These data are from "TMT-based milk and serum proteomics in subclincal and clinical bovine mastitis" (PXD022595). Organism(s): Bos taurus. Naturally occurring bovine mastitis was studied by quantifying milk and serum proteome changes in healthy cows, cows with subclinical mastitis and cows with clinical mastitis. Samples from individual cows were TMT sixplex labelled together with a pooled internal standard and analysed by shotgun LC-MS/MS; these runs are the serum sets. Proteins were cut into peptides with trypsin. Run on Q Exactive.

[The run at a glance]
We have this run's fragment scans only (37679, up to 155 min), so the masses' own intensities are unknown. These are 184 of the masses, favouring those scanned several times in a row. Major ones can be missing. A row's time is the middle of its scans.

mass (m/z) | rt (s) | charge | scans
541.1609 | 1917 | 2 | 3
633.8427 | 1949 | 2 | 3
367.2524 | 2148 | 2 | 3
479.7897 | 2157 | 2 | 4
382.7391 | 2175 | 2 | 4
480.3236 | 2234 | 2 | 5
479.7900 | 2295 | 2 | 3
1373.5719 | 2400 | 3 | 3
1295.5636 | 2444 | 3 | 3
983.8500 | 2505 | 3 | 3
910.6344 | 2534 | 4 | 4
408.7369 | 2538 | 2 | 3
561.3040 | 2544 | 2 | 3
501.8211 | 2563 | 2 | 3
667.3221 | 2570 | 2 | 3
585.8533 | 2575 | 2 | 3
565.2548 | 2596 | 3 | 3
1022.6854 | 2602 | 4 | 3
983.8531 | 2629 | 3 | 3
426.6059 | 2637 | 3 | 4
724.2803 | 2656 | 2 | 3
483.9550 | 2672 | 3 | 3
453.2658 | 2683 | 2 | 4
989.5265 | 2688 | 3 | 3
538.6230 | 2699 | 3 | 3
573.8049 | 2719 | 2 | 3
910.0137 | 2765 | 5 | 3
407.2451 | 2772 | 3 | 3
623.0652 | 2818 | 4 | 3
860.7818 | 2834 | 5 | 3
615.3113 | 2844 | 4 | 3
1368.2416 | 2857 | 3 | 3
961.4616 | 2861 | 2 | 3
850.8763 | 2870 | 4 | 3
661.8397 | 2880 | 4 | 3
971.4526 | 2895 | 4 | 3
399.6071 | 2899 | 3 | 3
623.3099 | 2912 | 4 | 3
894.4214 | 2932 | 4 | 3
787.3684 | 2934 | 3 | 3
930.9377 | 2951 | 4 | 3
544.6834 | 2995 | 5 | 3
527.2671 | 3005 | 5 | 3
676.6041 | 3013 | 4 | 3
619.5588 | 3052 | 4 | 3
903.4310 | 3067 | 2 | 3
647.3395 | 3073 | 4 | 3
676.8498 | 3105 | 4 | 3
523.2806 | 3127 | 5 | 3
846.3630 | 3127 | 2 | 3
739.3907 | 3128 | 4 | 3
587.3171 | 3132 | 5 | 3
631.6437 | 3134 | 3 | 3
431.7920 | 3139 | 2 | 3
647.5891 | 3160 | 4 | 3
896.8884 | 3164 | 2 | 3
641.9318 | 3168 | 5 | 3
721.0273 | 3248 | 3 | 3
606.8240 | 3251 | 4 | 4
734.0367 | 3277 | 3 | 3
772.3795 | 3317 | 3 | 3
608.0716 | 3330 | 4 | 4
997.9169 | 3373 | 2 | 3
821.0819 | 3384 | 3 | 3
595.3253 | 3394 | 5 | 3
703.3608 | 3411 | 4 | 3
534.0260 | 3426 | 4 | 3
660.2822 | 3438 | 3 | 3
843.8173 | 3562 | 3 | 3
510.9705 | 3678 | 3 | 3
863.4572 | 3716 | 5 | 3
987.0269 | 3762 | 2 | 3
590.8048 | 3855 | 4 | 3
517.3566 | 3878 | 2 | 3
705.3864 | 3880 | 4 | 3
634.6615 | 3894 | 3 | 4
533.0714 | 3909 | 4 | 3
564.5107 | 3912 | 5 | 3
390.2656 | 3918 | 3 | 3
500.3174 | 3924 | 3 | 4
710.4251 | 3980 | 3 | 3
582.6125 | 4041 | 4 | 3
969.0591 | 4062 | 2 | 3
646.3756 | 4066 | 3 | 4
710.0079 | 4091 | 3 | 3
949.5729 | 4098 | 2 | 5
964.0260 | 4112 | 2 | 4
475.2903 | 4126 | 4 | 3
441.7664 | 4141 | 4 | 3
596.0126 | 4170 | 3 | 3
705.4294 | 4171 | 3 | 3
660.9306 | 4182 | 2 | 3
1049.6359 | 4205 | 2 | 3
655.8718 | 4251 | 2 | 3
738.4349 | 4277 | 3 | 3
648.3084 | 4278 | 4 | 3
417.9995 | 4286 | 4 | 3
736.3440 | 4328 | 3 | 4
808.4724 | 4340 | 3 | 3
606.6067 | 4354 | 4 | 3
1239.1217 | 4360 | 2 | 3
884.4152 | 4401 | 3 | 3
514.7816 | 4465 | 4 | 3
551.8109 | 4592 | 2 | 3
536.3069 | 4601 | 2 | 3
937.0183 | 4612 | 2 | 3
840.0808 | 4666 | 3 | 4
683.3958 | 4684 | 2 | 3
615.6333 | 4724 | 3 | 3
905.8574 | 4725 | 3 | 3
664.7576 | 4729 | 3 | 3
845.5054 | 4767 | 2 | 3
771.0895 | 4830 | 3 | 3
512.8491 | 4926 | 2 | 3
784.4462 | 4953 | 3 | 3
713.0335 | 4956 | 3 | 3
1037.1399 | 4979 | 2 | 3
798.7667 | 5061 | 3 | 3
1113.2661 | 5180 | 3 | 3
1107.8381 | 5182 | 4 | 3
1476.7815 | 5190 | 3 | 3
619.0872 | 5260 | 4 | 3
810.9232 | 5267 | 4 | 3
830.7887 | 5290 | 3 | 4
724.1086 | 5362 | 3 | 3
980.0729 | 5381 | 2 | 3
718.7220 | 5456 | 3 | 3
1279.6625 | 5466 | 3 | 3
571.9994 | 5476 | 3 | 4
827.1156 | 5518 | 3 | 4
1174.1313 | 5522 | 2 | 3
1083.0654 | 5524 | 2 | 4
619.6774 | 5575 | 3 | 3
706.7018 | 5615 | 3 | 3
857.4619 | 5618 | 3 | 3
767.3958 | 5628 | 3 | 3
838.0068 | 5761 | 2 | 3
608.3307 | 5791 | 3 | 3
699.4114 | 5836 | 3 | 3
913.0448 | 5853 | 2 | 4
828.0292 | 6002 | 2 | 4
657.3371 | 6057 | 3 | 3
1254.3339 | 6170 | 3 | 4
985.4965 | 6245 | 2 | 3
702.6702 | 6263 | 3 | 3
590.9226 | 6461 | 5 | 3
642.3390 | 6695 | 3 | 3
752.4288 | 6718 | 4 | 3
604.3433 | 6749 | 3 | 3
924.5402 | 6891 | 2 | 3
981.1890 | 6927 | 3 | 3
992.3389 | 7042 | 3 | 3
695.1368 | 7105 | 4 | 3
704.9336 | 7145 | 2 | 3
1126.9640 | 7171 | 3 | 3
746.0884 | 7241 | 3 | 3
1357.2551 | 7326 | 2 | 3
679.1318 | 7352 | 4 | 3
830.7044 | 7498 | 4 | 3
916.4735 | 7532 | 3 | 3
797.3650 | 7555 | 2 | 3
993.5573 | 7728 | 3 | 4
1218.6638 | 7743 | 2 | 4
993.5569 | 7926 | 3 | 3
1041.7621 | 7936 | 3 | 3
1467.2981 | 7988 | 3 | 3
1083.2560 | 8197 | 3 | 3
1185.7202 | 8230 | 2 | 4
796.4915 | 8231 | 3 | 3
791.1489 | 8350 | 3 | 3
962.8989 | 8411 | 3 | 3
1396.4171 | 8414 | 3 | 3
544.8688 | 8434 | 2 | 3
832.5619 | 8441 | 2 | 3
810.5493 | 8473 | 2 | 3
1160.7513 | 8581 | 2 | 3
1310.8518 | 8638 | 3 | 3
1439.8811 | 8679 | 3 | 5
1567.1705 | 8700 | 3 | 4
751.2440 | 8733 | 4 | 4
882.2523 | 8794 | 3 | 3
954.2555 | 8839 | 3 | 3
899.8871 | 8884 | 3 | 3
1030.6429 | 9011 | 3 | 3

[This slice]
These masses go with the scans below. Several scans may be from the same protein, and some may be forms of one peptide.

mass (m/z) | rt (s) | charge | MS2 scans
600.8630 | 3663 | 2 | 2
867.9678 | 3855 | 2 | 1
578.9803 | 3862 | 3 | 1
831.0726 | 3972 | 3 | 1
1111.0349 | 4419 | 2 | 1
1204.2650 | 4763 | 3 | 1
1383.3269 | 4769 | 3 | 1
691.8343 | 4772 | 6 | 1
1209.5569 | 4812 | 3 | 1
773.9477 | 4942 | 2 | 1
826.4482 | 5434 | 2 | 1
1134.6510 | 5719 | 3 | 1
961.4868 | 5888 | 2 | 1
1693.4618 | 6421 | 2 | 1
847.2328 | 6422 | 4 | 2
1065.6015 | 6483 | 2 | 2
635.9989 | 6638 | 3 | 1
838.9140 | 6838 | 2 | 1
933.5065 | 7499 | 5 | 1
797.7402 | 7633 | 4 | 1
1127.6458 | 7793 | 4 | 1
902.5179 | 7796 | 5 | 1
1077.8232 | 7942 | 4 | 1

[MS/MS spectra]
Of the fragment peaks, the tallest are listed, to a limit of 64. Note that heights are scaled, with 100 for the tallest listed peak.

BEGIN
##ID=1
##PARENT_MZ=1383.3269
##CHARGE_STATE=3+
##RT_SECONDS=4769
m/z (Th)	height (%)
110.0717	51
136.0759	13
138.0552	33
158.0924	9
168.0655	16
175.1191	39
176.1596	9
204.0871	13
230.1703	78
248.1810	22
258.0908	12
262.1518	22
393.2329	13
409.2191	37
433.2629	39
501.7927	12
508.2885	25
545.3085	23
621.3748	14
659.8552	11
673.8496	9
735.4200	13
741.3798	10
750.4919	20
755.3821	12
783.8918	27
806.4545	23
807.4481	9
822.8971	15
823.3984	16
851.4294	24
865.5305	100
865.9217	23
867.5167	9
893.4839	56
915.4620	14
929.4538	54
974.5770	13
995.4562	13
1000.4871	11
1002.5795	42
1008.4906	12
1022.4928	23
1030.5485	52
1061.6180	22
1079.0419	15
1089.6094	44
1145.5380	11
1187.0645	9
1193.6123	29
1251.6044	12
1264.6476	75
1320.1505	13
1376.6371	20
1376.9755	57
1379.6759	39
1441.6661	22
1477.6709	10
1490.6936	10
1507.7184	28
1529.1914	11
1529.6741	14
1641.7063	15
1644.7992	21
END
Peak labels:
175.12  y_1 +R
262.15  y_2 +S
409.22  y_3 +F
508.29  y_4 +V
621.37  y_5 +L
735.42  y_6 +N
806.45  y_7 +A
893.48  y_8 +S
1030.55  y_9 +H
1193.61  y_10 +Y
1264.65  y_11 +A
1379.68  y_12 +D
1507.72  y_13 +Q
1644.80  y_14 +H
822.90  y_14++
995.46  y_17++ +SEE
1529.19  y_25++
393.23  b_1 +[TMT6plex]-Y
750.49  b_2 +K[TMT6plex]
433.26  b_3++ +D
1002.58  b_4 +H
501.79  b_4++
1089.61  b_5 +S
545.31  b_5++
673.85  b_7++ +PC[Carbamidomethyl]
755.38  b_8++ +Y
783.89  b_9++ +G
929.45  b_11++ +YQ
1022.49  b_12++ +W
1079.04  b_13++ +L
1187.06  b_15++ +SE
1251.60  b_16++ +E
1441.67  b_19++ +HQD
158.09  y_1-NH3
1490.69  y_13-NH3
974.58  a_4
1061.62  a_5
1376.98  prec-NH3+++
258.09  int PC[Carbamidomethyl]
110.07  imm. H
136.08  imm. Y
230.17  intact tag
823.40  y_14++ isotope
Hits: {"[TMT6plex]-YK[TMT6plex]DHSPC[Carbamidomethyl]YGYQWLSEEHQDAYHSANLVFSR at M+2": "secure"}

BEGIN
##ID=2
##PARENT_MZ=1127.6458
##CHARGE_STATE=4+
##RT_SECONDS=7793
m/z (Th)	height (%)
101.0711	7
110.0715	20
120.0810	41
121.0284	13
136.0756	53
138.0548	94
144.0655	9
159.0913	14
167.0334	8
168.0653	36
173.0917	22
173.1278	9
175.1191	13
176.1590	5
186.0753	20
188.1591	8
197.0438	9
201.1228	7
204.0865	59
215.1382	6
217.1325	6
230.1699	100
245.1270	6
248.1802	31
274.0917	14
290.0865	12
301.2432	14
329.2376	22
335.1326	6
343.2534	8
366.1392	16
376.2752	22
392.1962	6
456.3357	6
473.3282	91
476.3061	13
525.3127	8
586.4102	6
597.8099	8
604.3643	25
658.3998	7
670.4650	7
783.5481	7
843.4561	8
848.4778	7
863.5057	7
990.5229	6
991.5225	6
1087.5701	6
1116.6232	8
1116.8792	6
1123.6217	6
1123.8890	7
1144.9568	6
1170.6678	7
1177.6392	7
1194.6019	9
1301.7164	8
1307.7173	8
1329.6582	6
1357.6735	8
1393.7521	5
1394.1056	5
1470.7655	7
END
Peak labels:
376.28  y_1 +K[TMT6plex]
473.33  y_2 +P
586.41  y_3 +L
863.51  y_5 +NY
1301.72  y_30+++
329.24  b_1 +[TMT6plex]-V
476.31  b_2 +F
604.36  b_3 +Q
848.48  b_5 +PF
1177.64  b_27+++
1307.72  b_30+++ +LNY
301.24  a_1
392.20  int PFF
101.07  imm. Q
120.08  imm. F
136.08  imm. Y
230.17  intact tag
Hits: {"[TMT6plex]-VFQPFFVELTMPYSVIRGEAFTLK[TMT6plex]ATVLNYLPK[TMT6plex] at M+1": "probable"}

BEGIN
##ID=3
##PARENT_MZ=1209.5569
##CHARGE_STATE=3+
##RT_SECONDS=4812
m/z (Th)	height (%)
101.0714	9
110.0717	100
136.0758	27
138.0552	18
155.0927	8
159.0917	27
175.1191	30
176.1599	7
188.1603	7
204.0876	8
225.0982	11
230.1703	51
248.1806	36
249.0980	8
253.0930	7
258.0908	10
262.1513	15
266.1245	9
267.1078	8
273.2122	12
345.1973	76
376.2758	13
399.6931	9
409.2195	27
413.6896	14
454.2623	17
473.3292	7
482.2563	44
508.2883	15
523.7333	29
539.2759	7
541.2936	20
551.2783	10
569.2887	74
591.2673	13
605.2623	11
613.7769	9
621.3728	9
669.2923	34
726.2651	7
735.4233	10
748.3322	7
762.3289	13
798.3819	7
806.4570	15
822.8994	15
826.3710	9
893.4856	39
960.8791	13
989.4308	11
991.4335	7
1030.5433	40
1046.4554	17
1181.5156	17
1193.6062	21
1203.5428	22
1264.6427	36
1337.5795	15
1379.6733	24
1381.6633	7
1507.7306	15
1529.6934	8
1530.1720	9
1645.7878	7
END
Peak labels:
175.12  y_1 +R
262.15  y_2 +S
409.22  y_3 +F
508.29  y_4 +V
621.37  y_5 +L
806.46  y_7 +AN
893.49  y_8 +S
1030.54  y_9 +H
1193.61  y_10 +Y
1264.64  y_11 +A
1379.67  y_12 +D
1507.73  y_13 +Q
822.90  y_14++ +H
345.20  b_1 +[TMT6plex]-D
482.26  b_2 +H
569.29  b_3 +S
826.37  b_5 +PC[Carbamidomethyl]
413.69  b_5++
989.43  b_6 +Y
1046.46  b_7 +G
523.73  b_7++
605.26  b_8++ +Y
1337.58  b_9 +Q
669.29  b_9++
762.33  b_10++ +W
991.43  b_14++
1181.52  b_17++ +HQD
551.28  b_3-H2O
454.26  a_2
541.29  a_3
798.38  a_5
1203.54  prec-NH3+++
225.10  int HS
249.10  int EH-H2O
258.09  int PC[Carbamidomethyl]
266.12  int HQ
267.11  int EH
101.07  imm. Q
110.07  imm. H
136.08  imm. Y
159.09  imm. W
230.17  intact tag
Hits: {"[TMT6plex]-DHSPC[Carbamidomethyl]YGYQWLSEEHQDAYHSANLVFSR at M+1": "secure"}

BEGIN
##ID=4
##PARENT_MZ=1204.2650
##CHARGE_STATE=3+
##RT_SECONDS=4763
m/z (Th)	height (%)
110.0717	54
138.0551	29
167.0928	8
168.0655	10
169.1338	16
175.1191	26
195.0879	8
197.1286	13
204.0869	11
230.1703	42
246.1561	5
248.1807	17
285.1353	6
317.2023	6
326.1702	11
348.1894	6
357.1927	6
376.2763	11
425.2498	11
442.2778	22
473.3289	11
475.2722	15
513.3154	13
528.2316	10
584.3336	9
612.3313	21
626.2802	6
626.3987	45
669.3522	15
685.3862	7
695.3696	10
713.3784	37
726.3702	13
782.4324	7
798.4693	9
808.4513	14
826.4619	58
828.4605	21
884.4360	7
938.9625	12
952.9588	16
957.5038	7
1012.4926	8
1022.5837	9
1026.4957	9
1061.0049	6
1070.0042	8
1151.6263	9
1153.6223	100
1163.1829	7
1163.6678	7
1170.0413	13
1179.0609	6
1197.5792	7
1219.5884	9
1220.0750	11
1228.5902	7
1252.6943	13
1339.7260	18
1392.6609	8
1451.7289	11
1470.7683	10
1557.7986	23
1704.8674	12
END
Peak labels:
175.12  y_1 +R
246.16  y_2 +A
442.28  y_4 +PV
513.32  y_5 +A
626.40  y_6 +I
828.46  y_8 +SD
957.50  y_9 +E
1153.62  y_11 +PV
1252.69  y_12 +V
1339.73  y_13 +S
1470.77  y_14 +M
1557.80  y_15 +S
1704.87  y_16 +F
317.20  b_1 +[TMT6plex]-S
475.27  b_3 +GT
612.33  b_4 +H
713.38  b_5 +T
357.19  b_5++
826.46  b_6 +L
1022.58  b_8 +PV
1151.63  b_9 +E
1451.73  b_12 +QGD
726.37  b_12++
884.44  b_15++ +MQG
952.96  b_16++ +H
1026.50  b_17++ +F
1070.00  b_18++ +S
1228.59  b_21++ +MSV
425.25  y_4-NH3
695.37  b_5-H2O
348.19  b_5-H2O++
808.45  b_6-H2O
1061.00  b_18-H2O++
1170.04  b_20-H2O++
1220.08  b_21-NH3++
584.33  a_4
685.39  a_5
798.47  a_6
167.09  int GH-CO
169.13  int PV-CO
195.09  int GH
197.13  int PV
285.14  int HF
326.17  int PVE
528.23  int PVESD
626.28  int PVEQGD
110.07  imm. H
230.17  intact tag
Hits: {"[TMT6plex]-SGTHTLPVEQGDMQGHFSMSVPVESDIAPVAR at M+2": "secure"}

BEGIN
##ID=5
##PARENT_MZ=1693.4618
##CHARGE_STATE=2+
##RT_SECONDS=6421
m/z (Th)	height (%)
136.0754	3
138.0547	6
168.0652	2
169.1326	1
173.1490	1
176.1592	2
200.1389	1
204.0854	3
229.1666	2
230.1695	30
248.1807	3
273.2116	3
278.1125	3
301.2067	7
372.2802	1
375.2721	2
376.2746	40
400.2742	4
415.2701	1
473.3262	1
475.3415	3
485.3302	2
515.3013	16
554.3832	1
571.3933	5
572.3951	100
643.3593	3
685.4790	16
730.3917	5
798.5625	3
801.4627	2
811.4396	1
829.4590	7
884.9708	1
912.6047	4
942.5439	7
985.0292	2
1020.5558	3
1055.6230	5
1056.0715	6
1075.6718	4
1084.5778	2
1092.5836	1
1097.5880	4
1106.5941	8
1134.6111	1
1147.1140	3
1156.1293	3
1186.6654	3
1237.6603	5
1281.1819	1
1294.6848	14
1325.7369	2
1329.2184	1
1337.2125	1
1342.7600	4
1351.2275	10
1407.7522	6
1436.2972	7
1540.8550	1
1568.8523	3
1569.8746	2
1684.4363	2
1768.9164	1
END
Peak labels:
376.27  y_1 +K[TMT6plex]
475.34  y_2 +V
572.40  y_3 +P
685.48  y_4 +L
798.56  y_5 +L
912.60  y_6 +N
1075.67  y_7 +Y
1436.30  y_24++
301.21  b_1 +[TMT6plex]-A
400.27  b_2 +V
515.30  b_3 +D
643.36  b_4 +Q
730.39  b_5 +S
829.46  b_6 +V
942.54  b_7 +L
1055.62  b_8 +L
1186.67  b_9 +M
1342.76  b_10 +R
1568.85  b_12 +PE
884.97  b_14++ +AE
985.03  b_16++ +LS
1020.56  b_17++ +A
1056.07  b_18++ +A
1106.59  b_19++ +T
1156.13  b_20++ +V
1237.66  b_21++ +Y
1294.68  b_22++ +N
1351.23  b_23++ +L
1407.75  b_24++ +L
554.38  y_3-H2O
811.44  b_6-H2O
1325.74  b_10-NH3
1097.59  b_19-H2O++
1147.11  b_20-H2O++
273.21  a_1
372.28  a_2
801.46  a_6
1684.44  prec-H2O++
278.11  int YN
136.08  imm. Y
230.17  intact tag
Hits: {"[TMT6plex]-AVDQSVLLMRPEAELSAATVYNLLPVK[TMT6plex]": "secure"}

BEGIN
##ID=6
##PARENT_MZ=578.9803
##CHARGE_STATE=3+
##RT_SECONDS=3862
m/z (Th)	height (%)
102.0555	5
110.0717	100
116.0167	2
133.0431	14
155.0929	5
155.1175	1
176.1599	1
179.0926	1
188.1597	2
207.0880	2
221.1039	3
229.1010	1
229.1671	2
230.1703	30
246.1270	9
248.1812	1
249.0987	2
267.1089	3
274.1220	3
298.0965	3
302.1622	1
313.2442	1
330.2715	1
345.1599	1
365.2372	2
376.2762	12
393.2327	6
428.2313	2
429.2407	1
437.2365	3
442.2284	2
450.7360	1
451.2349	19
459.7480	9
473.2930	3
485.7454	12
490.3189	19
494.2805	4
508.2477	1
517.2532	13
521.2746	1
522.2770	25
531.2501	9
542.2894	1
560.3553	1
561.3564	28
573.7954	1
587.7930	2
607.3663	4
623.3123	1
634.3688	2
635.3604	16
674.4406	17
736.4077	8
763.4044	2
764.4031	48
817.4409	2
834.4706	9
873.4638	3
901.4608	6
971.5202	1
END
Peak labels:
376.28  y_1 +K[TMT6plex]
490.32  y_2 +N
561.36  y_3 +A
674.44  y_4 +L
834.47  y_5 +C[Carbamidomethyl]
393.23  b_1 +[TMT6plex]-Y
522.28  b_2 +E
635.36  b_3 +I
764.40  b_4 +E
901.46  b_5 +H
451.23  b_5++
531.25  b_6++ +C[Carbamidomethyl]
587.79  b_7++ +L
623.31  b_8++ +A
473.29  y_2-NH3
817.44  y_5-NH3
442.23  b_5-H2O++
365.24  a_1
494.28  a_2
607.37  a_3
736.41  a_4
873.46  a_5
246.13  int C[Carbamidomethyl]L-CO
249.10  int EH-H2O
267.11  int EH
274.12  int C[Carbamidomethyl]L
298.10  int HC[Carbamidomethyl]
345.16  int C[Carbamidomethyl]LA
102.06  imm. E
110.07  imm. H
133.04  imm. C(cam)
230.17  intact tag
Hits: {"[TMT6plex]-YEIEHC[Carbamidomethyl]LANK[TMT6plex]": "secure"}

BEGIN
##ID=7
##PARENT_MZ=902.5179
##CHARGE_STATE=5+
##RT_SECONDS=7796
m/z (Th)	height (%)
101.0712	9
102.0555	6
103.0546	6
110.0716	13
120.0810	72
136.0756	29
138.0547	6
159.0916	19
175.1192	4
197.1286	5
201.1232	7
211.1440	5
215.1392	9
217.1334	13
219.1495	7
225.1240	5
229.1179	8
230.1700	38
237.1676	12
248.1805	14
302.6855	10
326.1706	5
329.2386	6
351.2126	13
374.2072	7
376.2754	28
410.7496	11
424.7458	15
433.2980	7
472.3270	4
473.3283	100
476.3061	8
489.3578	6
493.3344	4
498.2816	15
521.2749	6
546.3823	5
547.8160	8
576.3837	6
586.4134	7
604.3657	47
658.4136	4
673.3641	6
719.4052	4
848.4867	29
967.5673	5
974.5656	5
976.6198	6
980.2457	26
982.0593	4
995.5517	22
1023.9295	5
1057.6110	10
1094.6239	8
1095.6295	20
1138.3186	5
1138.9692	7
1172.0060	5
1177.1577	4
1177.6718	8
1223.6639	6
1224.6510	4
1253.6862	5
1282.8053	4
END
Peak labels:
376.28  y_1 +K[TMT6plex]
473.33  y_2 +P
237.17  y_2++
586.41  y_3 +L
980.25  y_22+++
1023.93  y_23+++ +M
1057.61  y_24+++ +T
1138.32  y_26+++ +EL
329.24  b_1 +[TMT6plex]-V
476.31  b_2 +F
604.37  b_3 +Q
848.49  b_5 +PF
995.55  b_6 +F
1094.62  b_7 +V
1223.66  b_8 +E
197.13  int LT-H2O
201.12  int TV
211.14  int LP
215.14  int LT
229.12  int VE
374.21  int YLP
101.07  imm. Q
102.06  imm. E
120.08  imm. F
136.08  imm. Y
230.17  intact tag
1095.63  b_7 isotope
Hits: {"[TMT6plex]-VFQPFFVELTMPYSVIRGEAFTLK[TMT6plex]ATVLNYLPK[TMT6plex] at M+2": "probable"}

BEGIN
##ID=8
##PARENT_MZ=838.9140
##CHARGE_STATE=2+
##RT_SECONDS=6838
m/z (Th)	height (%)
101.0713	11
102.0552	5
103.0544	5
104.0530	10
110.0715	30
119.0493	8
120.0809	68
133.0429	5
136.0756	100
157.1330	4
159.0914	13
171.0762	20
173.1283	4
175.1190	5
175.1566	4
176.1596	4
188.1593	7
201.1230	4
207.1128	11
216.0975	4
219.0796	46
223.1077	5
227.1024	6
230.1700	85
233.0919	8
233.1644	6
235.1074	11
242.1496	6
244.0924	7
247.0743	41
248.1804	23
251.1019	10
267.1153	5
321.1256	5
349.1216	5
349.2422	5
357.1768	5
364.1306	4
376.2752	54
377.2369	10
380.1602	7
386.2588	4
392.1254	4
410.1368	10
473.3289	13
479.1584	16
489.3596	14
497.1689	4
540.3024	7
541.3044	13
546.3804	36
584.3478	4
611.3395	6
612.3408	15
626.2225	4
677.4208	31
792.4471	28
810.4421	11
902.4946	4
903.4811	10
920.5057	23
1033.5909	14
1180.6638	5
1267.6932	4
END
Peak labels:
376.28  y_1 +K[TMT6plex]
489.36  y_2 +L
546.38  y_3 +G
677.42  y_4 +M
792.45  y_5 +D
920.51  y_6 +Q
1033.59  y_7 +L
1180.66  y_8 +F
1267.69  y_9 +S
247.07  b_2 +DM
410.14  b_3 +Y
497.17  b_4 +S
902.49  y_6-H2O
903.48  y_6-NH3
392.13  b_3-H2O
479.16  b_4-H2O
626.22  b_5-H2O
219.08  a_2
207.11  int SF-CO
216.10  int QD-CO
223.11  int YS-CO
233.09  int YS-H2O
235.11  int SF
242.15  int LQ
244.09  int QD
251.10  int YS
357.18  int LQD
101.07  imm. Q
104.05  imm. M
120.08  imm. F
136.08  imm. Y
230.17  intact tag
Hits: {"DMYSFLQDMGLK[TMT6plex]": "secure"}

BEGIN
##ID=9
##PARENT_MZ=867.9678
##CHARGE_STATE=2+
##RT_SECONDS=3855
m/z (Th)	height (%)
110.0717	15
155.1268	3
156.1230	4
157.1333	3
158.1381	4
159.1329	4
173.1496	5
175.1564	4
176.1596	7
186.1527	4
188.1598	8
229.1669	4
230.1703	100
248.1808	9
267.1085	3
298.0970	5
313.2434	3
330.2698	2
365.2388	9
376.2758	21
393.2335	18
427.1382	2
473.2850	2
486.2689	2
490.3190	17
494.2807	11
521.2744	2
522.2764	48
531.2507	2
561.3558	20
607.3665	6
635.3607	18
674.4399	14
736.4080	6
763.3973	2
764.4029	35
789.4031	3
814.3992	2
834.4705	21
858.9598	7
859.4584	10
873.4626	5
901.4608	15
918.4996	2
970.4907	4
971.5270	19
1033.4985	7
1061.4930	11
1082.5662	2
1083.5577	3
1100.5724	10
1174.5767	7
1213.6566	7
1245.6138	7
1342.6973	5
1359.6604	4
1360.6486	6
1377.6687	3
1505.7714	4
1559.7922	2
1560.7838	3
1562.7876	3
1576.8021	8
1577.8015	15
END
Same neutral mass as scan 6, in a different charge state and at about the same time. Shared peaks include that scan's b_4, b_5, b_6++, y_1, y_2, y_3, y_4 and y_5.
Peak labels:
376.28  y_1 +K[TMT6plex]
490.32  y_2 +N
561.36  y_3 +A
674.44  y_4 +L
834.47  y_5 +C[Carbamidomethyl]
971.53  y_6 +H
486.27  y_6++
1100.57  y_7 +E
1213.66  y_8 +I
1342.70  y_9 +E
393.23  b_1 +[TMT6plex]-Y
522.28  b_2 +E
635.36  b_3 +I
764.40  b_4 +E
901.46  b_5 +H
1061.49  b_6 +C[Carbamidomethyl]
531.25  b_6++
1174.58  b_7 +L
1245.61  b_8 +A
1359.66  b_9 +N
1082.57  y_7-H2O
365.24  a_1
494.28  a_2
607.37  a_3
736.41  a_4
873.46  a_5
1033.50  a_6
858.96  prec-H2O++
859.46  prec-NH3++
267.11  int EH
298.10  int HC[Carbamidomethyl]
427.14  int EHC[Carbamidomethyl]
110.07  imm. H
230.17  intact tag
Hits: {"[TMT6plex]-YEIEHC[Carbamidomethyl]LANK[TMT6plex]": "secure"}

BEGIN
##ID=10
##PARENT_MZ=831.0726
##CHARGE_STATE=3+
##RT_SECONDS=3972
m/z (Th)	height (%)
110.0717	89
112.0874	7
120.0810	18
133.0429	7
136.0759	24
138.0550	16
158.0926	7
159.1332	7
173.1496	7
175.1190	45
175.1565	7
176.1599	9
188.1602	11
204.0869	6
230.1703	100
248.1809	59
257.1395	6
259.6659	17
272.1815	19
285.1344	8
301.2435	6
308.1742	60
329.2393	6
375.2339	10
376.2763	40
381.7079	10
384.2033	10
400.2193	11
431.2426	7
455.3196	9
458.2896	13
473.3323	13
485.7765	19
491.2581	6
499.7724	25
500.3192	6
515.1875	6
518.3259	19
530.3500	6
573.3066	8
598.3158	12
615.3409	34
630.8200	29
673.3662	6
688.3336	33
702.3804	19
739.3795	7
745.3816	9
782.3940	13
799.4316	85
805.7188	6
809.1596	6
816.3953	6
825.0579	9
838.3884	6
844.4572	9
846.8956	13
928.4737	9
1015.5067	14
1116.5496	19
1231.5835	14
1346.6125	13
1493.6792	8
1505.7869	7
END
Peak labels:
175.12  y_1 +R
375.23  y_3 +TV
702.38  y_6 +PTE
799.43  y_7 +P
400.22  y_7++
928.47  y_8 +E
1015.51  y_9 +S
1116.55  y_10 +T
1231.58  y_11 +D
1346.61  y_12 +D
1493.68  y_13 +F
500.32  b_2 +[TMT6plex]-NR
615.34  b_3 +D
308.17  b_3++
381.71  b_4++ +F
431.24  b_5++ +V
499.77  b_6++ +H
573.31  b_7++ +F
630.82  b_8++ +D
688.33  b_9++ +D
846.90  b_12++ +TSE
158.09  y_1-NH3
598.32  b_3-NH3
745.38  b_4-NH3
844.46  b_5-NH3
491.26  b_6-NH3++
838.39  b_12-NH3++
257.14  int HF-CO
285.13  int HF
384.20  int FVH
515.19  int HFDD
110.07  imm. H
112.09  imm. R-NH3
120.08  imm. F
230.17  intact tag
Hits: {"[TMT6plex]-NRDFVHFDDTSEPPTETVR": "secure"}

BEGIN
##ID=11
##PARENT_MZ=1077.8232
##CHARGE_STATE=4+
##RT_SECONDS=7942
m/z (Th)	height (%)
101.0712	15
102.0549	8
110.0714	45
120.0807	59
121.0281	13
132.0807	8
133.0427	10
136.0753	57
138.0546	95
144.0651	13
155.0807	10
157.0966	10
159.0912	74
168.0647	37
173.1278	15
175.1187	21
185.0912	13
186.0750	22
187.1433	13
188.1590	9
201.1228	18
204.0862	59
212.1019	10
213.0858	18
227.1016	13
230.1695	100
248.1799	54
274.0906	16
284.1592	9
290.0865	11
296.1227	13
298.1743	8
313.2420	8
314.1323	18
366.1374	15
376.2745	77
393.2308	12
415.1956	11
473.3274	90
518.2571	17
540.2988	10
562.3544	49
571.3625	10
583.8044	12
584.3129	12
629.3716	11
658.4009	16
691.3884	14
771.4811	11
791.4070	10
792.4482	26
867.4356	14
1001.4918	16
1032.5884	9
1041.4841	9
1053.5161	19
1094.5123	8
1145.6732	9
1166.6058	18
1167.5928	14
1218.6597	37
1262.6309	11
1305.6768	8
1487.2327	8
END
Peak labels:
376.27  y_1 +K[TMT6plex]
562.35  y_2 +W
691.39  y_3 +E
792.45  y_4 +T
1218.66  y_8
393.23  b_1 +[TMT6plex]-Y
540.30  b_2 +F
867.44  b_5 +PET
1053.52  b_6 +W
1166.61  b_7 +I
1305.68  y_22-NH3++
296.12  int PDT-H2O
298.17  int TVP
314.13  int PDT
415.20  int IWD
102.05  imm. E
110.07  imm. H
120.08  imm. F
136.08  imm. Y
159.09  imm. W
230.17  intact tag
Hits: {"[TMT6plex]-YFPETWIWDLVVVSSSGVHEVEVTVPDTITEWK[TMT6plex] at M+2": "probable"}

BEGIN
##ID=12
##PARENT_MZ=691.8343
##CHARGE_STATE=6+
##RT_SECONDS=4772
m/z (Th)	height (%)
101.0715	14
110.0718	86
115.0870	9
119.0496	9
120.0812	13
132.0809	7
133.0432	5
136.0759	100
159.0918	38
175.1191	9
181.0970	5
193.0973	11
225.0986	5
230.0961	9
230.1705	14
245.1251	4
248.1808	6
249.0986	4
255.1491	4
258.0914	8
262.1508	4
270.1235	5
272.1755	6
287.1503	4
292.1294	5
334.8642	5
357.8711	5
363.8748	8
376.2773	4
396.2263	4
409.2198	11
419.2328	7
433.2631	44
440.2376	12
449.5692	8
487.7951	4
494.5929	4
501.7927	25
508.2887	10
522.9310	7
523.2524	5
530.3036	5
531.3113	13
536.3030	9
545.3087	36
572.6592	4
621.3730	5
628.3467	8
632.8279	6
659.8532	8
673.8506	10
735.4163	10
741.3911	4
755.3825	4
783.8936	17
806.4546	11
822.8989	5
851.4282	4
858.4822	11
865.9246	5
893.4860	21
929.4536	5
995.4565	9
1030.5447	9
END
Peak labels:
175.12  y_1 +R
262.15  y_2 +S
409.22  y_3 +F
508.29  y_4 +V
621.37  y_5 +L
735.42  y_6 +N
806.45  y_7 +A
893.49  y_8 +S
1030.54  y_9 +H
632.83  y_11++ +AY
822.90  y_14++ +HQD
995.46  y_17++ +SEE
433.26  b_3++ +[TMT6plex]-YK[TMT6plex]D
501.79  b_4++ +H
334.86  b_4+++
545.31  b_5++ +S
363.87  b_5+++
396.23  b_6+++ +P
673.85  b_7++ +C[Carbamidomethyl]
449.57  b_7+++
755.38  b_8++ +Y
783.89  b_9++ +G
522.93  b_9+++
929.45  b_11++ +YQ
245.13  y_2-NH3
536.30  b_5-H2O++
225.10  int HS
230.10  int PC[Carbamidomethyl]-CO
258.09  int PC[Carbamidomethyl]
292.13  int YQ
101.07  imm. Q
110.07  imm. H
120.08  imm. F
133.04  imm. C(cam)
136.08  imm. Y
159.09  imm. W
230.17  intact tag
Hits: {"[TMT6plex]-YK[TMT6plex]DHSPC[Carbamidomethyl]YGYQWLSEEHQDAYHSANLVFSR": "secure"}

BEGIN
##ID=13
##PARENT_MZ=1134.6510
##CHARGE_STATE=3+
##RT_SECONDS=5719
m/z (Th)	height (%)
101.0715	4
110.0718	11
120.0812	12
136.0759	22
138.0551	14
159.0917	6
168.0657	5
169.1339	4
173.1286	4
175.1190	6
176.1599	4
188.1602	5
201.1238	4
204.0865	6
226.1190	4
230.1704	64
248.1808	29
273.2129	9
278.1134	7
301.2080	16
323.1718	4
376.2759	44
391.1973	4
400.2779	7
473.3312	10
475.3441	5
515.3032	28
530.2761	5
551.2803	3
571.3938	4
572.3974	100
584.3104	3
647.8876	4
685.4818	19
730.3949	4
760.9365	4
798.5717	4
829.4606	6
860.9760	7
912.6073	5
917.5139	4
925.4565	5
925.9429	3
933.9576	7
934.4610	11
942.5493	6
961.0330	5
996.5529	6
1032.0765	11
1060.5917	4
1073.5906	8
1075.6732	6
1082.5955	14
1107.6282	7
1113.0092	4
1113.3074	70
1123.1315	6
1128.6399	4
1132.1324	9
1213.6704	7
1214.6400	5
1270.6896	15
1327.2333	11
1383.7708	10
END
Against scan 5, this peptide measures about 16.02 Da heavier. Shared peaks include that scan's b_7, y_1, y_2, y_3, y_4, y_5, y_6 and y_7.
Peak labels:
376.28  y_1 +K[TMT6plex]
475.34  y_2 +V
572.40  y_3 +P
685.48  y_4 +L
798.57  y_5 +L
912.61  y_6 +N
1075.67  y_7 +Y
301.21  b_1 +[TMT6plex]-A
400.28  b_2 +V
515.30  b_3 +D
730.39  b_5 +QS
829.46  b_6 +V
942.55  b_7 +L
273.21  a_1
1113.31  prec-CH4SO+++
1128.64  prec-H2O+++
391.20  int YNL
101.07  imm. Q
136.08  imm. Y
230.17  intact tag
Hits: {"[TMT6plex]-AVDQSVLLM[Oxidation]RPEAELSAATVYNLLPVK[TMT6plex]": "probable"}

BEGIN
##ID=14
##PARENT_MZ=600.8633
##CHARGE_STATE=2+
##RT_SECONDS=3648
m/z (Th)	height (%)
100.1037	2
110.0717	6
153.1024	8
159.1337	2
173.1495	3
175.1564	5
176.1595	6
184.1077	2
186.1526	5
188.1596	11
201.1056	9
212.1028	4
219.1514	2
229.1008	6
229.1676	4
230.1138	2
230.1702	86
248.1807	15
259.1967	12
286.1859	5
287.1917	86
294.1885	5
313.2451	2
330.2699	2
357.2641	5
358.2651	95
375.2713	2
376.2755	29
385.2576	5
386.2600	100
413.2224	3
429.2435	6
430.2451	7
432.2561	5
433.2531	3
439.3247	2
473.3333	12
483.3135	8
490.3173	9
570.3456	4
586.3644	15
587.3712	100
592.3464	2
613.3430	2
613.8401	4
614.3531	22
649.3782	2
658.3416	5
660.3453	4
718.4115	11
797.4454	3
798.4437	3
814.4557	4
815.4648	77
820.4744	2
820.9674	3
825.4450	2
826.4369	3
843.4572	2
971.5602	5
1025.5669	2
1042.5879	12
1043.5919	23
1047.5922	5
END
Peak labels:
376.28  y_1 +K[TMT6plex]
490.32  y_2 +N
587.37  y_3 +P
718.41  y_4 +M
815.46  y_5 +P
287.19  b_1 +[TMT6plex]-G
386.26  b_2 +V
483.31  b_3 +P
614.35  b_4 +M
825.45  b_6 +PN
570.35  y_3-NH3
798.44  y_5-NH3
259.20  a_1
358.27  a_2
592.35  prec-NH3++
184.11  int PN-CO
201.11  int PM-CO
212.10  int PN
229.10  int PM
230.17  intact tag
Hits: {"[TMT6plex]-GVPMPNK[TMT6plex]": "secure"}

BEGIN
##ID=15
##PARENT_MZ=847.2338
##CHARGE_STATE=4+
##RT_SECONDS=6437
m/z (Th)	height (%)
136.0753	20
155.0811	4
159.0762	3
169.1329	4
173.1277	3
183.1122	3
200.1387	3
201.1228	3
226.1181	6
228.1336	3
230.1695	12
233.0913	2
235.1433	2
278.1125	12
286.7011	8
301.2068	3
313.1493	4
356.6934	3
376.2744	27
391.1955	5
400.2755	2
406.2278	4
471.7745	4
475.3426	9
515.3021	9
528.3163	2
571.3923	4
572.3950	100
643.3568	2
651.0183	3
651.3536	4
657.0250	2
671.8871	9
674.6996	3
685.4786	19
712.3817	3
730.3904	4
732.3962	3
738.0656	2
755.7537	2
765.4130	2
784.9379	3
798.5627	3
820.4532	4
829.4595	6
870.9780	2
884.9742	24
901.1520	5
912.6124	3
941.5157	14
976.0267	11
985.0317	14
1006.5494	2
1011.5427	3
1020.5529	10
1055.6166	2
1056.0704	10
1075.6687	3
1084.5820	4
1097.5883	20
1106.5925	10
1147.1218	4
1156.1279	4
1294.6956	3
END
The same neutral mass as scan 5, in a different charge state and at about the same time. Recurring here: scan 5's b_20++, y_1, y_2, y_3, y_4, y_5, y_6 and y_7.
Peak labels:
376.27  y_1 +K[TMT6plex]
475.34  y_2 +V
572.40  y_3 +P
286.70  y_3++
685.48  y_4 +L
798.56  y_5 +L
912.61  y_6 +N
1075.67  y_7 +Y
301.21  b_1 +[TMT6plex]-A
400.28  b_2 +V
515.30  b_3 +D
643.36  b_4 +Q
730.39  b_5 +S
829.46  b_6 +V
671.89  b_10++
784.94  b_12++ +PE
820.45  b_13++ +A
884.97  b_14++ +E
941.52  b_15++ +L
985.03  b_16++ +S
1020.55  b_17++ +A
1056.07  b_18++ +A
1106.59  b_19++ +T
1156.13  b_20++ +V
712.38  b_5-H2O
976.03  b_16-H2O++
1011.54  b_17-H2O++
1097.59  b_19-H2O++
1147.12  b_20-H2O++
159.08  int SA
173.13  int LS-CO
183.11  int LS-H2O
200.14  int NL-CO
201.12  int LS
228.13  int NL
278.11  int YN
391.20  int YNL
136.08  imm. Y
230.17  intact tag
Hits: {"[TMT6plex]-AVDQSVLLMRPEAELSAATVYNLLPVK[TMT6plex]": "secure"}

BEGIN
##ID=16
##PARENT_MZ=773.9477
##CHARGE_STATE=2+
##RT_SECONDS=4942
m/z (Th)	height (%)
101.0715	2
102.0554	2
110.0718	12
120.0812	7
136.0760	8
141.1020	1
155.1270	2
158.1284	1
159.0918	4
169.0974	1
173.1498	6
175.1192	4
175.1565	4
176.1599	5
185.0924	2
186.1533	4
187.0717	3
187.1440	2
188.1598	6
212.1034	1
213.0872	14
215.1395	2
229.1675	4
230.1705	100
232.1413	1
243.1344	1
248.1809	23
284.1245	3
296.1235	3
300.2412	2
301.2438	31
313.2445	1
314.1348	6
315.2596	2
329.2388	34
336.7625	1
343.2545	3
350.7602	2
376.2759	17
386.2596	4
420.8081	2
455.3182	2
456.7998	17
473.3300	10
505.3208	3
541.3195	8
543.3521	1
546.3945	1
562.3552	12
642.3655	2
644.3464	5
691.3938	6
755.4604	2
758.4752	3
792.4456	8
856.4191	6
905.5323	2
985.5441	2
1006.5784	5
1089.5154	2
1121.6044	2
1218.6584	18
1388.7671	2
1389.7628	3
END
Peak labels:
376.28  y_1 +K[TMT6plex]
562.36  y_2 +W
691.39  y_3 +E
792.45  y_4 +T
905.53  y_5 +I
1006.58  y_6 +T
1121.60  y_7 +D
1218.66  y_8 +P
329.24  b_1 +[TMT6plex]-V
541.32  b_3 +PD
642.37  b_4 +T
985.54  b_7 +ITE
301.24  a_1
296.12  int PDT-H2O
314.13  int PDT
102.06  imm. E
159.09  imm. W
230.17  intact tag
Hits: {"[TMT6plex]-VPDTITEWK[TMT6plex]": "secure"}

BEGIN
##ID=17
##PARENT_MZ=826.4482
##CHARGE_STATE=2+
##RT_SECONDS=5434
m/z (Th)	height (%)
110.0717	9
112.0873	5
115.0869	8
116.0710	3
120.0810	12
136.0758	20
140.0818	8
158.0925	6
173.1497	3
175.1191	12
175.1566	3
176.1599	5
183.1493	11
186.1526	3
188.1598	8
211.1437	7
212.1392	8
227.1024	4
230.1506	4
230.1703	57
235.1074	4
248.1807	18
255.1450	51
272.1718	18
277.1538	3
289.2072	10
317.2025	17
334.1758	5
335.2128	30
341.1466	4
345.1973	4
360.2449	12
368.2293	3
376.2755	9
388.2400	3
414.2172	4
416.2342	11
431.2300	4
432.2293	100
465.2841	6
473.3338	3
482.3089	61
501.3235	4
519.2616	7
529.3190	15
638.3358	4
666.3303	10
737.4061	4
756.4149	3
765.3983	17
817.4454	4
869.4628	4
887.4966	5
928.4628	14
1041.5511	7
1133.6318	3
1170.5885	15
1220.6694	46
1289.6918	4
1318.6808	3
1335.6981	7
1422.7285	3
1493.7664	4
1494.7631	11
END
Peak labels:
175.12  y_1 +R
272.17  y_2 +P
482.31  y_4 +PL
887.50  y_7 +YLE
1133.63  y_9 +FV
1220.67  y_10 +S
1335.70  y_11 +N[Deamidated]
317.20  b_1 +[TMT6plex]-S
432.23  b_2 +N[Deamidated]
519.26  b_3 +S
666.33  b_4 +F
765.40  b_5 +V
928.46  b_6 +Y
1041.55  b_7 +L
1170.59  b_8 +E
158.09  y_1-NH3
255.15  y_2-NH3
368.23  y_3-NH3
465.28  y_4-NH3
414.22  b_2-H2O
289.21  a_1
638.34  a_4
737.41  a_5
817.45  prec-H2O++
183.15  int PL-CO
211.14  int PL
227.10  int EP
235.11  int SF
277.15  int YL
334.18  int SFV
112.09  imm. R-NH3
120.08  imm. F
136.08  imm. Y
230.17  intact tag
Hits: {"[TMT6plex]-SN[Deamidated]SFVYLEPLPR": "secure"}

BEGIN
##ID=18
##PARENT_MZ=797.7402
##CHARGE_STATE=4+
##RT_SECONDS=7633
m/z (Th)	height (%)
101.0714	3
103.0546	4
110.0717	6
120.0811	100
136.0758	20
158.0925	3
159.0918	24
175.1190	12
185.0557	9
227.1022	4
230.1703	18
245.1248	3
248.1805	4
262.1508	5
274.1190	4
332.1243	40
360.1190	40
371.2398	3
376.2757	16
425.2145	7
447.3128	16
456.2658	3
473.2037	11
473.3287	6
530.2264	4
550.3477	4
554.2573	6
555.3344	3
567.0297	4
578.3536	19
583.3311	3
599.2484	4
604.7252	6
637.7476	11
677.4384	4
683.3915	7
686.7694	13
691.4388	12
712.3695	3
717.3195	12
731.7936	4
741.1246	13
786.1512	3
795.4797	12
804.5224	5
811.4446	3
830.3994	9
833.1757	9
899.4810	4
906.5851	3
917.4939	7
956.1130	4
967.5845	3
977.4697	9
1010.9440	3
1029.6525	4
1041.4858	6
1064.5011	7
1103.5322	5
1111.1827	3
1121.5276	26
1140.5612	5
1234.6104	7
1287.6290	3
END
Peak labels:
376.28  y_1 +K[TMT6plex]
447.31  y_2 +A
578.35  y_3 +M
691.44  y_4 +I
804.52  y_5 +L
967.58  y_6 +Y
550.35  b_6++
567.03  b_9+++ +LK[TMT6plex]E
906.59  b_10++ +L
604.73  b_10+++
956.11  b_11++ +V
637.75  b_11+++
1029.65  b_12++ +F
686.77  b_12+++
1111.18  b_13++ +Y
741.12  b_13+++
795.48  b_14+++ +Y
833.18  b_15+++ +L
101.07  imm. Q
120.08  imm. F
136.08  imm. Y
230.17  intact tag
Hits: {"[TMT6plex]-GQVLK[TMT6plex]DLK[TMT6plex]ELVFYYLIMAK[TMT6plex]": "secure"}

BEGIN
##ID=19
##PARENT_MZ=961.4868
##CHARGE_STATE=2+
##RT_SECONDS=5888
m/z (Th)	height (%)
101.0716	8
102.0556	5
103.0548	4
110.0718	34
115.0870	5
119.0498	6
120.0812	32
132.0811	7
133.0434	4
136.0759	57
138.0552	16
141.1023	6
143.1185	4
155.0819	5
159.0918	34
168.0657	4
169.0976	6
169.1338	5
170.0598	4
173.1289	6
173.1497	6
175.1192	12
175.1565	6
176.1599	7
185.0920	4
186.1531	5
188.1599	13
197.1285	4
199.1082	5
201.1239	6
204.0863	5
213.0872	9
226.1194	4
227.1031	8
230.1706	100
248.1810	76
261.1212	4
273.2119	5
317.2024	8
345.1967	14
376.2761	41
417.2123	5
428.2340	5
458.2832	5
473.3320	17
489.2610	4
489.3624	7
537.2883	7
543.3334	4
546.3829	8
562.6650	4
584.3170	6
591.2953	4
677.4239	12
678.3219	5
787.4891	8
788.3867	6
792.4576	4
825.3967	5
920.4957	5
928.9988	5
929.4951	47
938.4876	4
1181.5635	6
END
Against scan 8, this peptide measures about 245.15 Da heavier. The peaks in common include scan 8's y_1, y_2, y_3, y_4, y_5 and y_6.
Peak labels:
376.28  y_1 +K[TMT6plex]
489.36  y_2 +L
546.38  y_3 +G
677.42  y_4 +M
792.46  y_5 +D
920.50  y_6 +Q
345.20  b_1 +[TMT6plex]-D
428.23  b_2-CH4SO
591.30  b_3-CH4SO
825.40  b_5-CH4SO
938.49  b_6-CH4SO
1181.56  b_8-CH4SO
317.20  a_1
929.50  prec-CH4SO++
101.07  imm. Q
120.08  imm. F
136.08  imm. Y
230.17  intact tag
Hits: {"[TMT6plex]-DM[Oxidation]YSFLQDMGLK[TMT6plex]": "probable"}

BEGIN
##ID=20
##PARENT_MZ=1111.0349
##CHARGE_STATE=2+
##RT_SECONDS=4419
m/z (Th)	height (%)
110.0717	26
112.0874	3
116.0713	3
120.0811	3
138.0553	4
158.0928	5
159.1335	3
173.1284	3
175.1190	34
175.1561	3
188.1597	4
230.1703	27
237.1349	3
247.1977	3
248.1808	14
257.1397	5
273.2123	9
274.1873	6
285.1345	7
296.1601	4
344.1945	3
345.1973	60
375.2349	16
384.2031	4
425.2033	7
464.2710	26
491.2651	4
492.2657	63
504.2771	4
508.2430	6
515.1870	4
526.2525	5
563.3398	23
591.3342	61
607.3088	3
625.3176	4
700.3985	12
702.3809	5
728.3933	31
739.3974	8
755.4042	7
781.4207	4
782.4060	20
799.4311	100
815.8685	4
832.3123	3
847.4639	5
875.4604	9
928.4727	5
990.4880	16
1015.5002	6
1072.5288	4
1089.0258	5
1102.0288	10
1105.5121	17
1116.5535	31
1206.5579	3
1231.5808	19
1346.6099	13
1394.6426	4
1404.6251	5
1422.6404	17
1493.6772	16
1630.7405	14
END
Against scan 10, the neutral mass is about 270.14 Da lighter. Shared peaks include that scan's y_6, y_7, y_8, y_9, y_10, y_11, y_12 and y_13. Moved by the same mass: that scan's b_3 to 345.20 (b_1 here).
Peak labels:
175.12  y_1 +R
274.19  y_2 +V
375.23  y_3 +T
504.28  y_4 +E
702.38  y_6 +PT
799.43  y_7 +P
928.47  y_8 +E
1015.50  y_9 +S
1116.55  y_10 +T
1231.58  y_11 +D
1346.61  y_12 +D
1493.68  y_13 +F
1630.74  y_14 +H
815.87  y_14++
345.20  b_1 +[TMT6plex]-D
492.27  b_2 +F
591.33  b_3 +V
728.39  b_4 +H
875.46  b_5 +F
990.49  b_6 +D
1105.51  b_7 +D
1206.56  b_8 +T
1422.64  b_10 +SE
158.09  y_1-NH3
781.42  y_7-H2O
782.41  y_7-NH3
1404.63  b_10-H2O
464.27  a_2
563.34  a_3
700.40  a_4
847.46  a_5
1394.64  a_10
1102.03  prec-H2O++
237.13  int VH
257.14  int HF-CO
285.13  int HF
296.16  int PPT
384.20  int FVH
425.20  int EPPT
515.19  int HFDD
526.25  int PPTET
625.32  int PPTETV
110.07  imm. H
112.09  imm. R-NH3
120.08  imm. F
230.17  intact tag
Hits: {"[TMT6plex]-DFVHFDDTSEPPTETVR": "secure"}

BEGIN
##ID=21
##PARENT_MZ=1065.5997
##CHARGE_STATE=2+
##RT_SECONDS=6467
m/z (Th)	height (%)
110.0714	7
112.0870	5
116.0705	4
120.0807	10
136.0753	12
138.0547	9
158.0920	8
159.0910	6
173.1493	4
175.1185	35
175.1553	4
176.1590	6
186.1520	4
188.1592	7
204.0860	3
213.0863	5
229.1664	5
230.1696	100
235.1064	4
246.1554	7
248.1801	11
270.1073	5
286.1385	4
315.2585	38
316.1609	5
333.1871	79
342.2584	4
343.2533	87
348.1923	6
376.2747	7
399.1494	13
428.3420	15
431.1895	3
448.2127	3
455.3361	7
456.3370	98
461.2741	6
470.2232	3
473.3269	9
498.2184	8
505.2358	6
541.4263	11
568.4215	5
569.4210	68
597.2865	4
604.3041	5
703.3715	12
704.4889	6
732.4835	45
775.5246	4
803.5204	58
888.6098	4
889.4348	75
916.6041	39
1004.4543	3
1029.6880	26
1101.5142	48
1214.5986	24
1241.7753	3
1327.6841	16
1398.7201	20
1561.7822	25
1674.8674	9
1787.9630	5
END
Peak labels:
175.12  y_1 +R
246.16  y_2 +A
333.19  y_3 +S
448.21  y_4 +D
505.24  y_5 +G
604.30  y_6 +V
703.37  y_7 +V
889.43  y_9 +GE
1004.45  y_10 +D
1101.51  y_11 +P
1214.60  y_12 +L
1327.68  y_13 +I
1398.72  y_14 +A
1561.78  y_15 +Y
1674.87  y_16 +I
1787.96  y_17 +L
343.25  b_1 +[TMT6plex]-L
456.34  b_2 +L
569.42  b_3 +I
732.48  b_4 +Y
803.52  b_5 +A
916.60  b_6 +I
1029.69  b_7 +L
1241.78  b_9 +PD
158.09  y_1-NH3
316.16  y_3-NH3
431.19  y_4-NH3
315.26  a_1
428.34  a_2
541.43  a_3
704.49  a_4
775.52  a_5
888.61  a_6
213.09  int PD
235.11  int YA
270.11  int PDG
286.14  int GEV
348.19  int IYA
399.15  int PDGE
461.27  int LIYA
498.22  int PDGEV
597.29  int PDGEVV
112.09  imm. R-NH3
136.08  imm. Y
230.17  intact tag
Hits: {"[TMT6plex]-LLIYAILPDGEVVGDSAR": "secure"}

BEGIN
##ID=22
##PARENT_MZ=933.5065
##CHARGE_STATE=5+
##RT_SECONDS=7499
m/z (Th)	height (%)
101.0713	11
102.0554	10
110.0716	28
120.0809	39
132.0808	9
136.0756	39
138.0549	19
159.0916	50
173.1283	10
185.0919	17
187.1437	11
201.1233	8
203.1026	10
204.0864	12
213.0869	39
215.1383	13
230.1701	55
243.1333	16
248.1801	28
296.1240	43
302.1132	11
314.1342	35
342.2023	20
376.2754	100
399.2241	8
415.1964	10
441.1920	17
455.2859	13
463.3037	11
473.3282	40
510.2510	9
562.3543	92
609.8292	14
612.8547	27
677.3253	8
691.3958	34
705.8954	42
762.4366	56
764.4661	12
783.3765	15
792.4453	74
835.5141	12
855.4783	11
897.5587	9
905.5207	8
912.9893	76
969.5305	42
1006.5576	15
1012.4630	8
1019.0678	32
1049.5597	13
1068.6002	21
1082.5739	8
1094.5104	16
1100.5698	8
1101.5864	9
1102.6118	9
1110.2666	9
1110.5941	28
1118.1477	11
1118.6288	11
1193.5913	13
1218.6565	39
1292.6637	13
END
Relative to scan 16, this peptide measures about 3116.62 Da heavier. Recurring here: scan 16's y_1, y_2, y_3, y_4, y_5 and y_8.
Peak labels:
376.28  y_1 +K[TMT6plex]
562.35  y_2 +W
691.40  y_3 +E
792.45  y_4 +T
905.52  y_5 +I
1218.66  y_8 +PDT
609.83  y_8++
897.56  b_3 +[TMT6plex]-K[TMT6plex]YF
612.85  b_6++ +PET
705.90  b_7++ +W
762.44  b_8++ +I
855.48  b_9++ +W
912.99  b_10++ +D
969.53  b_11++ +L
1019.07  b_12++ +V
1068.60  b_13++ +V
1049.56  b_23+++
1082.57  b_24+++ +V
173.13  int VT-CO
185.09  int PD-CO
187.14  int TI-CO
201.12  int VT
213.09  int PD
215.14  int TI
296.12  int PDT-H2O
302.11  int WD
314.13  int PDT
415.20  int IWD
102.06  imm. E
110.07  imm. H
120.08  imm. F
136.08  imm. Y
159.09  imm. W
230.17  intact tag
Hits: {"[TMT6plex]-K[TMT6plex]YFPETWIWDLVVVSSSGVHEVEVTVPDTITEWK[TMT6plex]": "secure"}

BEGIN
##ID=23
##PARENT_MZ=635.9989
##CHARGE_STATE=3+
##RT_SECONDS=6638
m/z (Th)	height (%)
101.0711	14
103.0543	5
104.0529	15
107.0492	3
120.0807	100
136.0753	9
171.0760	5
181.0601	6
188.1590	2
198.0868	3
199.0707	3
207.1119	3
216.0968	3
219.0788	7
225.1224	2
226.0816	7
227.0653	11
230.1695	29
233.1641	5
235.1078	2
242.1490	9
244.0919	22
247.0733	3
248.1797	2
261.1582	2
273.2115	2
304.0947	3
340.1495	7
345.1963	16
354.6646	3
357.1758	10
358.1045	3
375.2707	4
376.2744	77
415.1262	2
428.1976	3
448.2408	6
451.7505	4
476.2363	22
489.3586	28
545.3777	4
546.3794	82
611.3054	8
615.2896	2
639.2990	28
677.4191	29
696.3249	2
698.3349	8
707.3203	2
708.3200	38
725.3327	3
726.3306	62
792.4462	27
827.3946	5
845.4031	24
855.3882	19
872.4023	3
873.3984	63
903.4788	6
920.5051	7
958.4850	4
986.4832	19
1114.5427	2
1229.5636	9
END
Against scan 8, this peptide measures about 229.16 Da heavier. Shared peaks include that scan's y_1, y_2, y_3, y_4, y_5 and y_6. Shifted by that mass: that scan's b_2 to 476.24, b_3 to 639.30, b_4 to 726.33.
Peak labels:
376.27  y_1 +K[TMT6plex]
489.36  y_2 +L
546.38  y_3 +G
677.42  y_4 +M
792.45  y_5 +D
920.51  y_6 +Q
345.20  b_1 +[TMT6plex]-D
476.24  b_2 +M
639.30  b_3 +Y
726.33  b_4 +S
873.40  b_5 +F
986.48  b_6 +L
1114.54  b_7 +Q
1229.56  b_8 +D
903.48  y_6-NH3
451.75  y_6-H2O++
708.32  b_4-H2O
855.39  b_5-H2O
448.24  a_2
611.31  a_3
698.33  a_4
845.40  a_5
958.49  a_6
207.11  int SF-CO
216.10  int QD-CO
219.08  int DM-CO
233.16  int FL-CO
235.11  int SF
242.15  int LQ
244.09  int QD
247.07  int DM
261.16  int FL
304.09  int DMG
357.18  int LQD
101.07  imm. Q
104.05  imm. M
120.08  imm. F
136.08  imm. Y
230.17  intact tag
Hits: {"[TMT6plex]-DMYSFLQDMGLK[TMT6plex]": "secure"}

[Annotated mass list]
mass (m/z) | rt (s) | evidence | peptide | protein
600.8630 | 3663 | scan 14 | [TMT6plex]-GVPMPNK[TMT6plex] | A2M
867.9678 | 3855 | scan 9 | [TMT6plex]-YEIEHC[Carbamidomethyl]LANK[TMT6plex] | A2M
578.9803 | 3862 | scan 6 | [TMT6plex]-YEIEHC[Carbamidomethyl]LANK[TMT6plex] | A2M
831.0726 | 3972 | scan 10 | [TMT6plex]-NRDFVHFDDTSEPPTETVR | A2M
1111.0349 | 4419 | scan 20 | [TMT6plex]-DFVHFDDTSEPPTETVR | A2M
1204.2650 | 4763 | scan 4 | [TMT6plex]-SGTHTLPVEQGDMQGHFSMSVPVESDIAPVAR at M+2 | A2M
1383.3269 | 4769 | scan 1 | [TMT6plex]-YK[TMT6plex]DHSPC[Carbamidomethyl]YGYQWLSEEHQDAYHSANLVFSR at M+2 | A2M
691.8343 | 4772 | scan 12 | [TMT6plex]-YK[TMT6plex]DHSPC[Carbamidomethyl]YGYQWLSEEHQDAYHSANLVFSR | A2M
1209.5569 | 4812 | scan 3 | [TMT6plex]-DHSPC[Carbamidomethyl]YGYQWLSEEHQDAYHSANLVFSR at M+1 | A2M
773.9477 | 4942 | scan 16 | [TMT6plex]-VPDTITEWK[TMT6plex] | A2M
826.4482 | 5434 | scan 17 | [TMT6plex]-SN[Deamidated]SFVYLEPLPR | A2M
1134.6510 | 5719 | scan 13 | [TMT6plex]-AVDQSVLLM[Oxidation]RPEAELSAATVYNLLPVK[TMT6plex] | A2M
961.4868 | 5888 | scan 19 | [TMT6plex]-DM[Oxidation]YSFLQDMGLK[TMT6plex] | A2M
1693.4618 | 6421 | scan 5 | [TMT6plex]-AVDQSVLLMRPEAELSAATVYNLLPVK[TMT6plex] | A2M
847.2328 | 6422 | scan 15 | [TMT6plex]-AVDQSVLLMRPEAELSAATVYNLLPVK[TMT6plex] | A2M
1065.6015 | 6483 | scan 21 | [TMT6plex]-LLIYAILPDGEVVGDSAR | A2M
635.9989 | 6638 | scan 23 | [TMT6plex]-DMYSFLQDMGLK[TMT6plex] | A2M
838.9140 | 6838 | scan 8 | DMYSFLQDMGLK[TMT6plex] | A2M
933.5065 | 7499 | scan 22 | [TMT6plex]-K[TMT6plex]YFPETWIWDLVVVSSSGVHEVEVTVPDTITEWK[TMT6plex] | A2M
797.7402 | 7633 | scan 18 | [TMT6plex]-GQVLK[TMT6plex]DLK[TMT6plex]ELVFYYLIMAK[TMT6plex] | A2M
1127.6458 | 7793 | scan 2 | [TMT6plex]-VFQPFFVELTMPYSVIRGEAFTLK[TMT6plex]ATVLNYLPK[TMT6plex] at M+1 | A2M
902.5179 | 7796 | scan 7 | [TMT6plex]-VFQPFFVELTMPYSVIRGEAFTLK[TMT6plex]ATVLNYLPK[TMT6plex] at M+2 | A2M
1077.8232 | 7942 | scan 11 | [TMT6plex]-YFPETWIWDLVVVSSSGVHEVEVTVPDTITEWK[TMT6plex] at M+2 | A2M

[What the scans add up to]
- Scans 1, 2, 3, 4, 5, 6, 7, 8, 9, 10, 11, 12, 13, 14, 15, 16, 17, 18, 19, 20, 21, 22 and 23: 16 peptides of Alpha-2-macroglobulin (A2M, Q7SIH1). These scans cover residues 376-382, 425-466, 484-502, 508-567, 599-625, 667-678, 716-768 and 790-822 of its 1510 residues.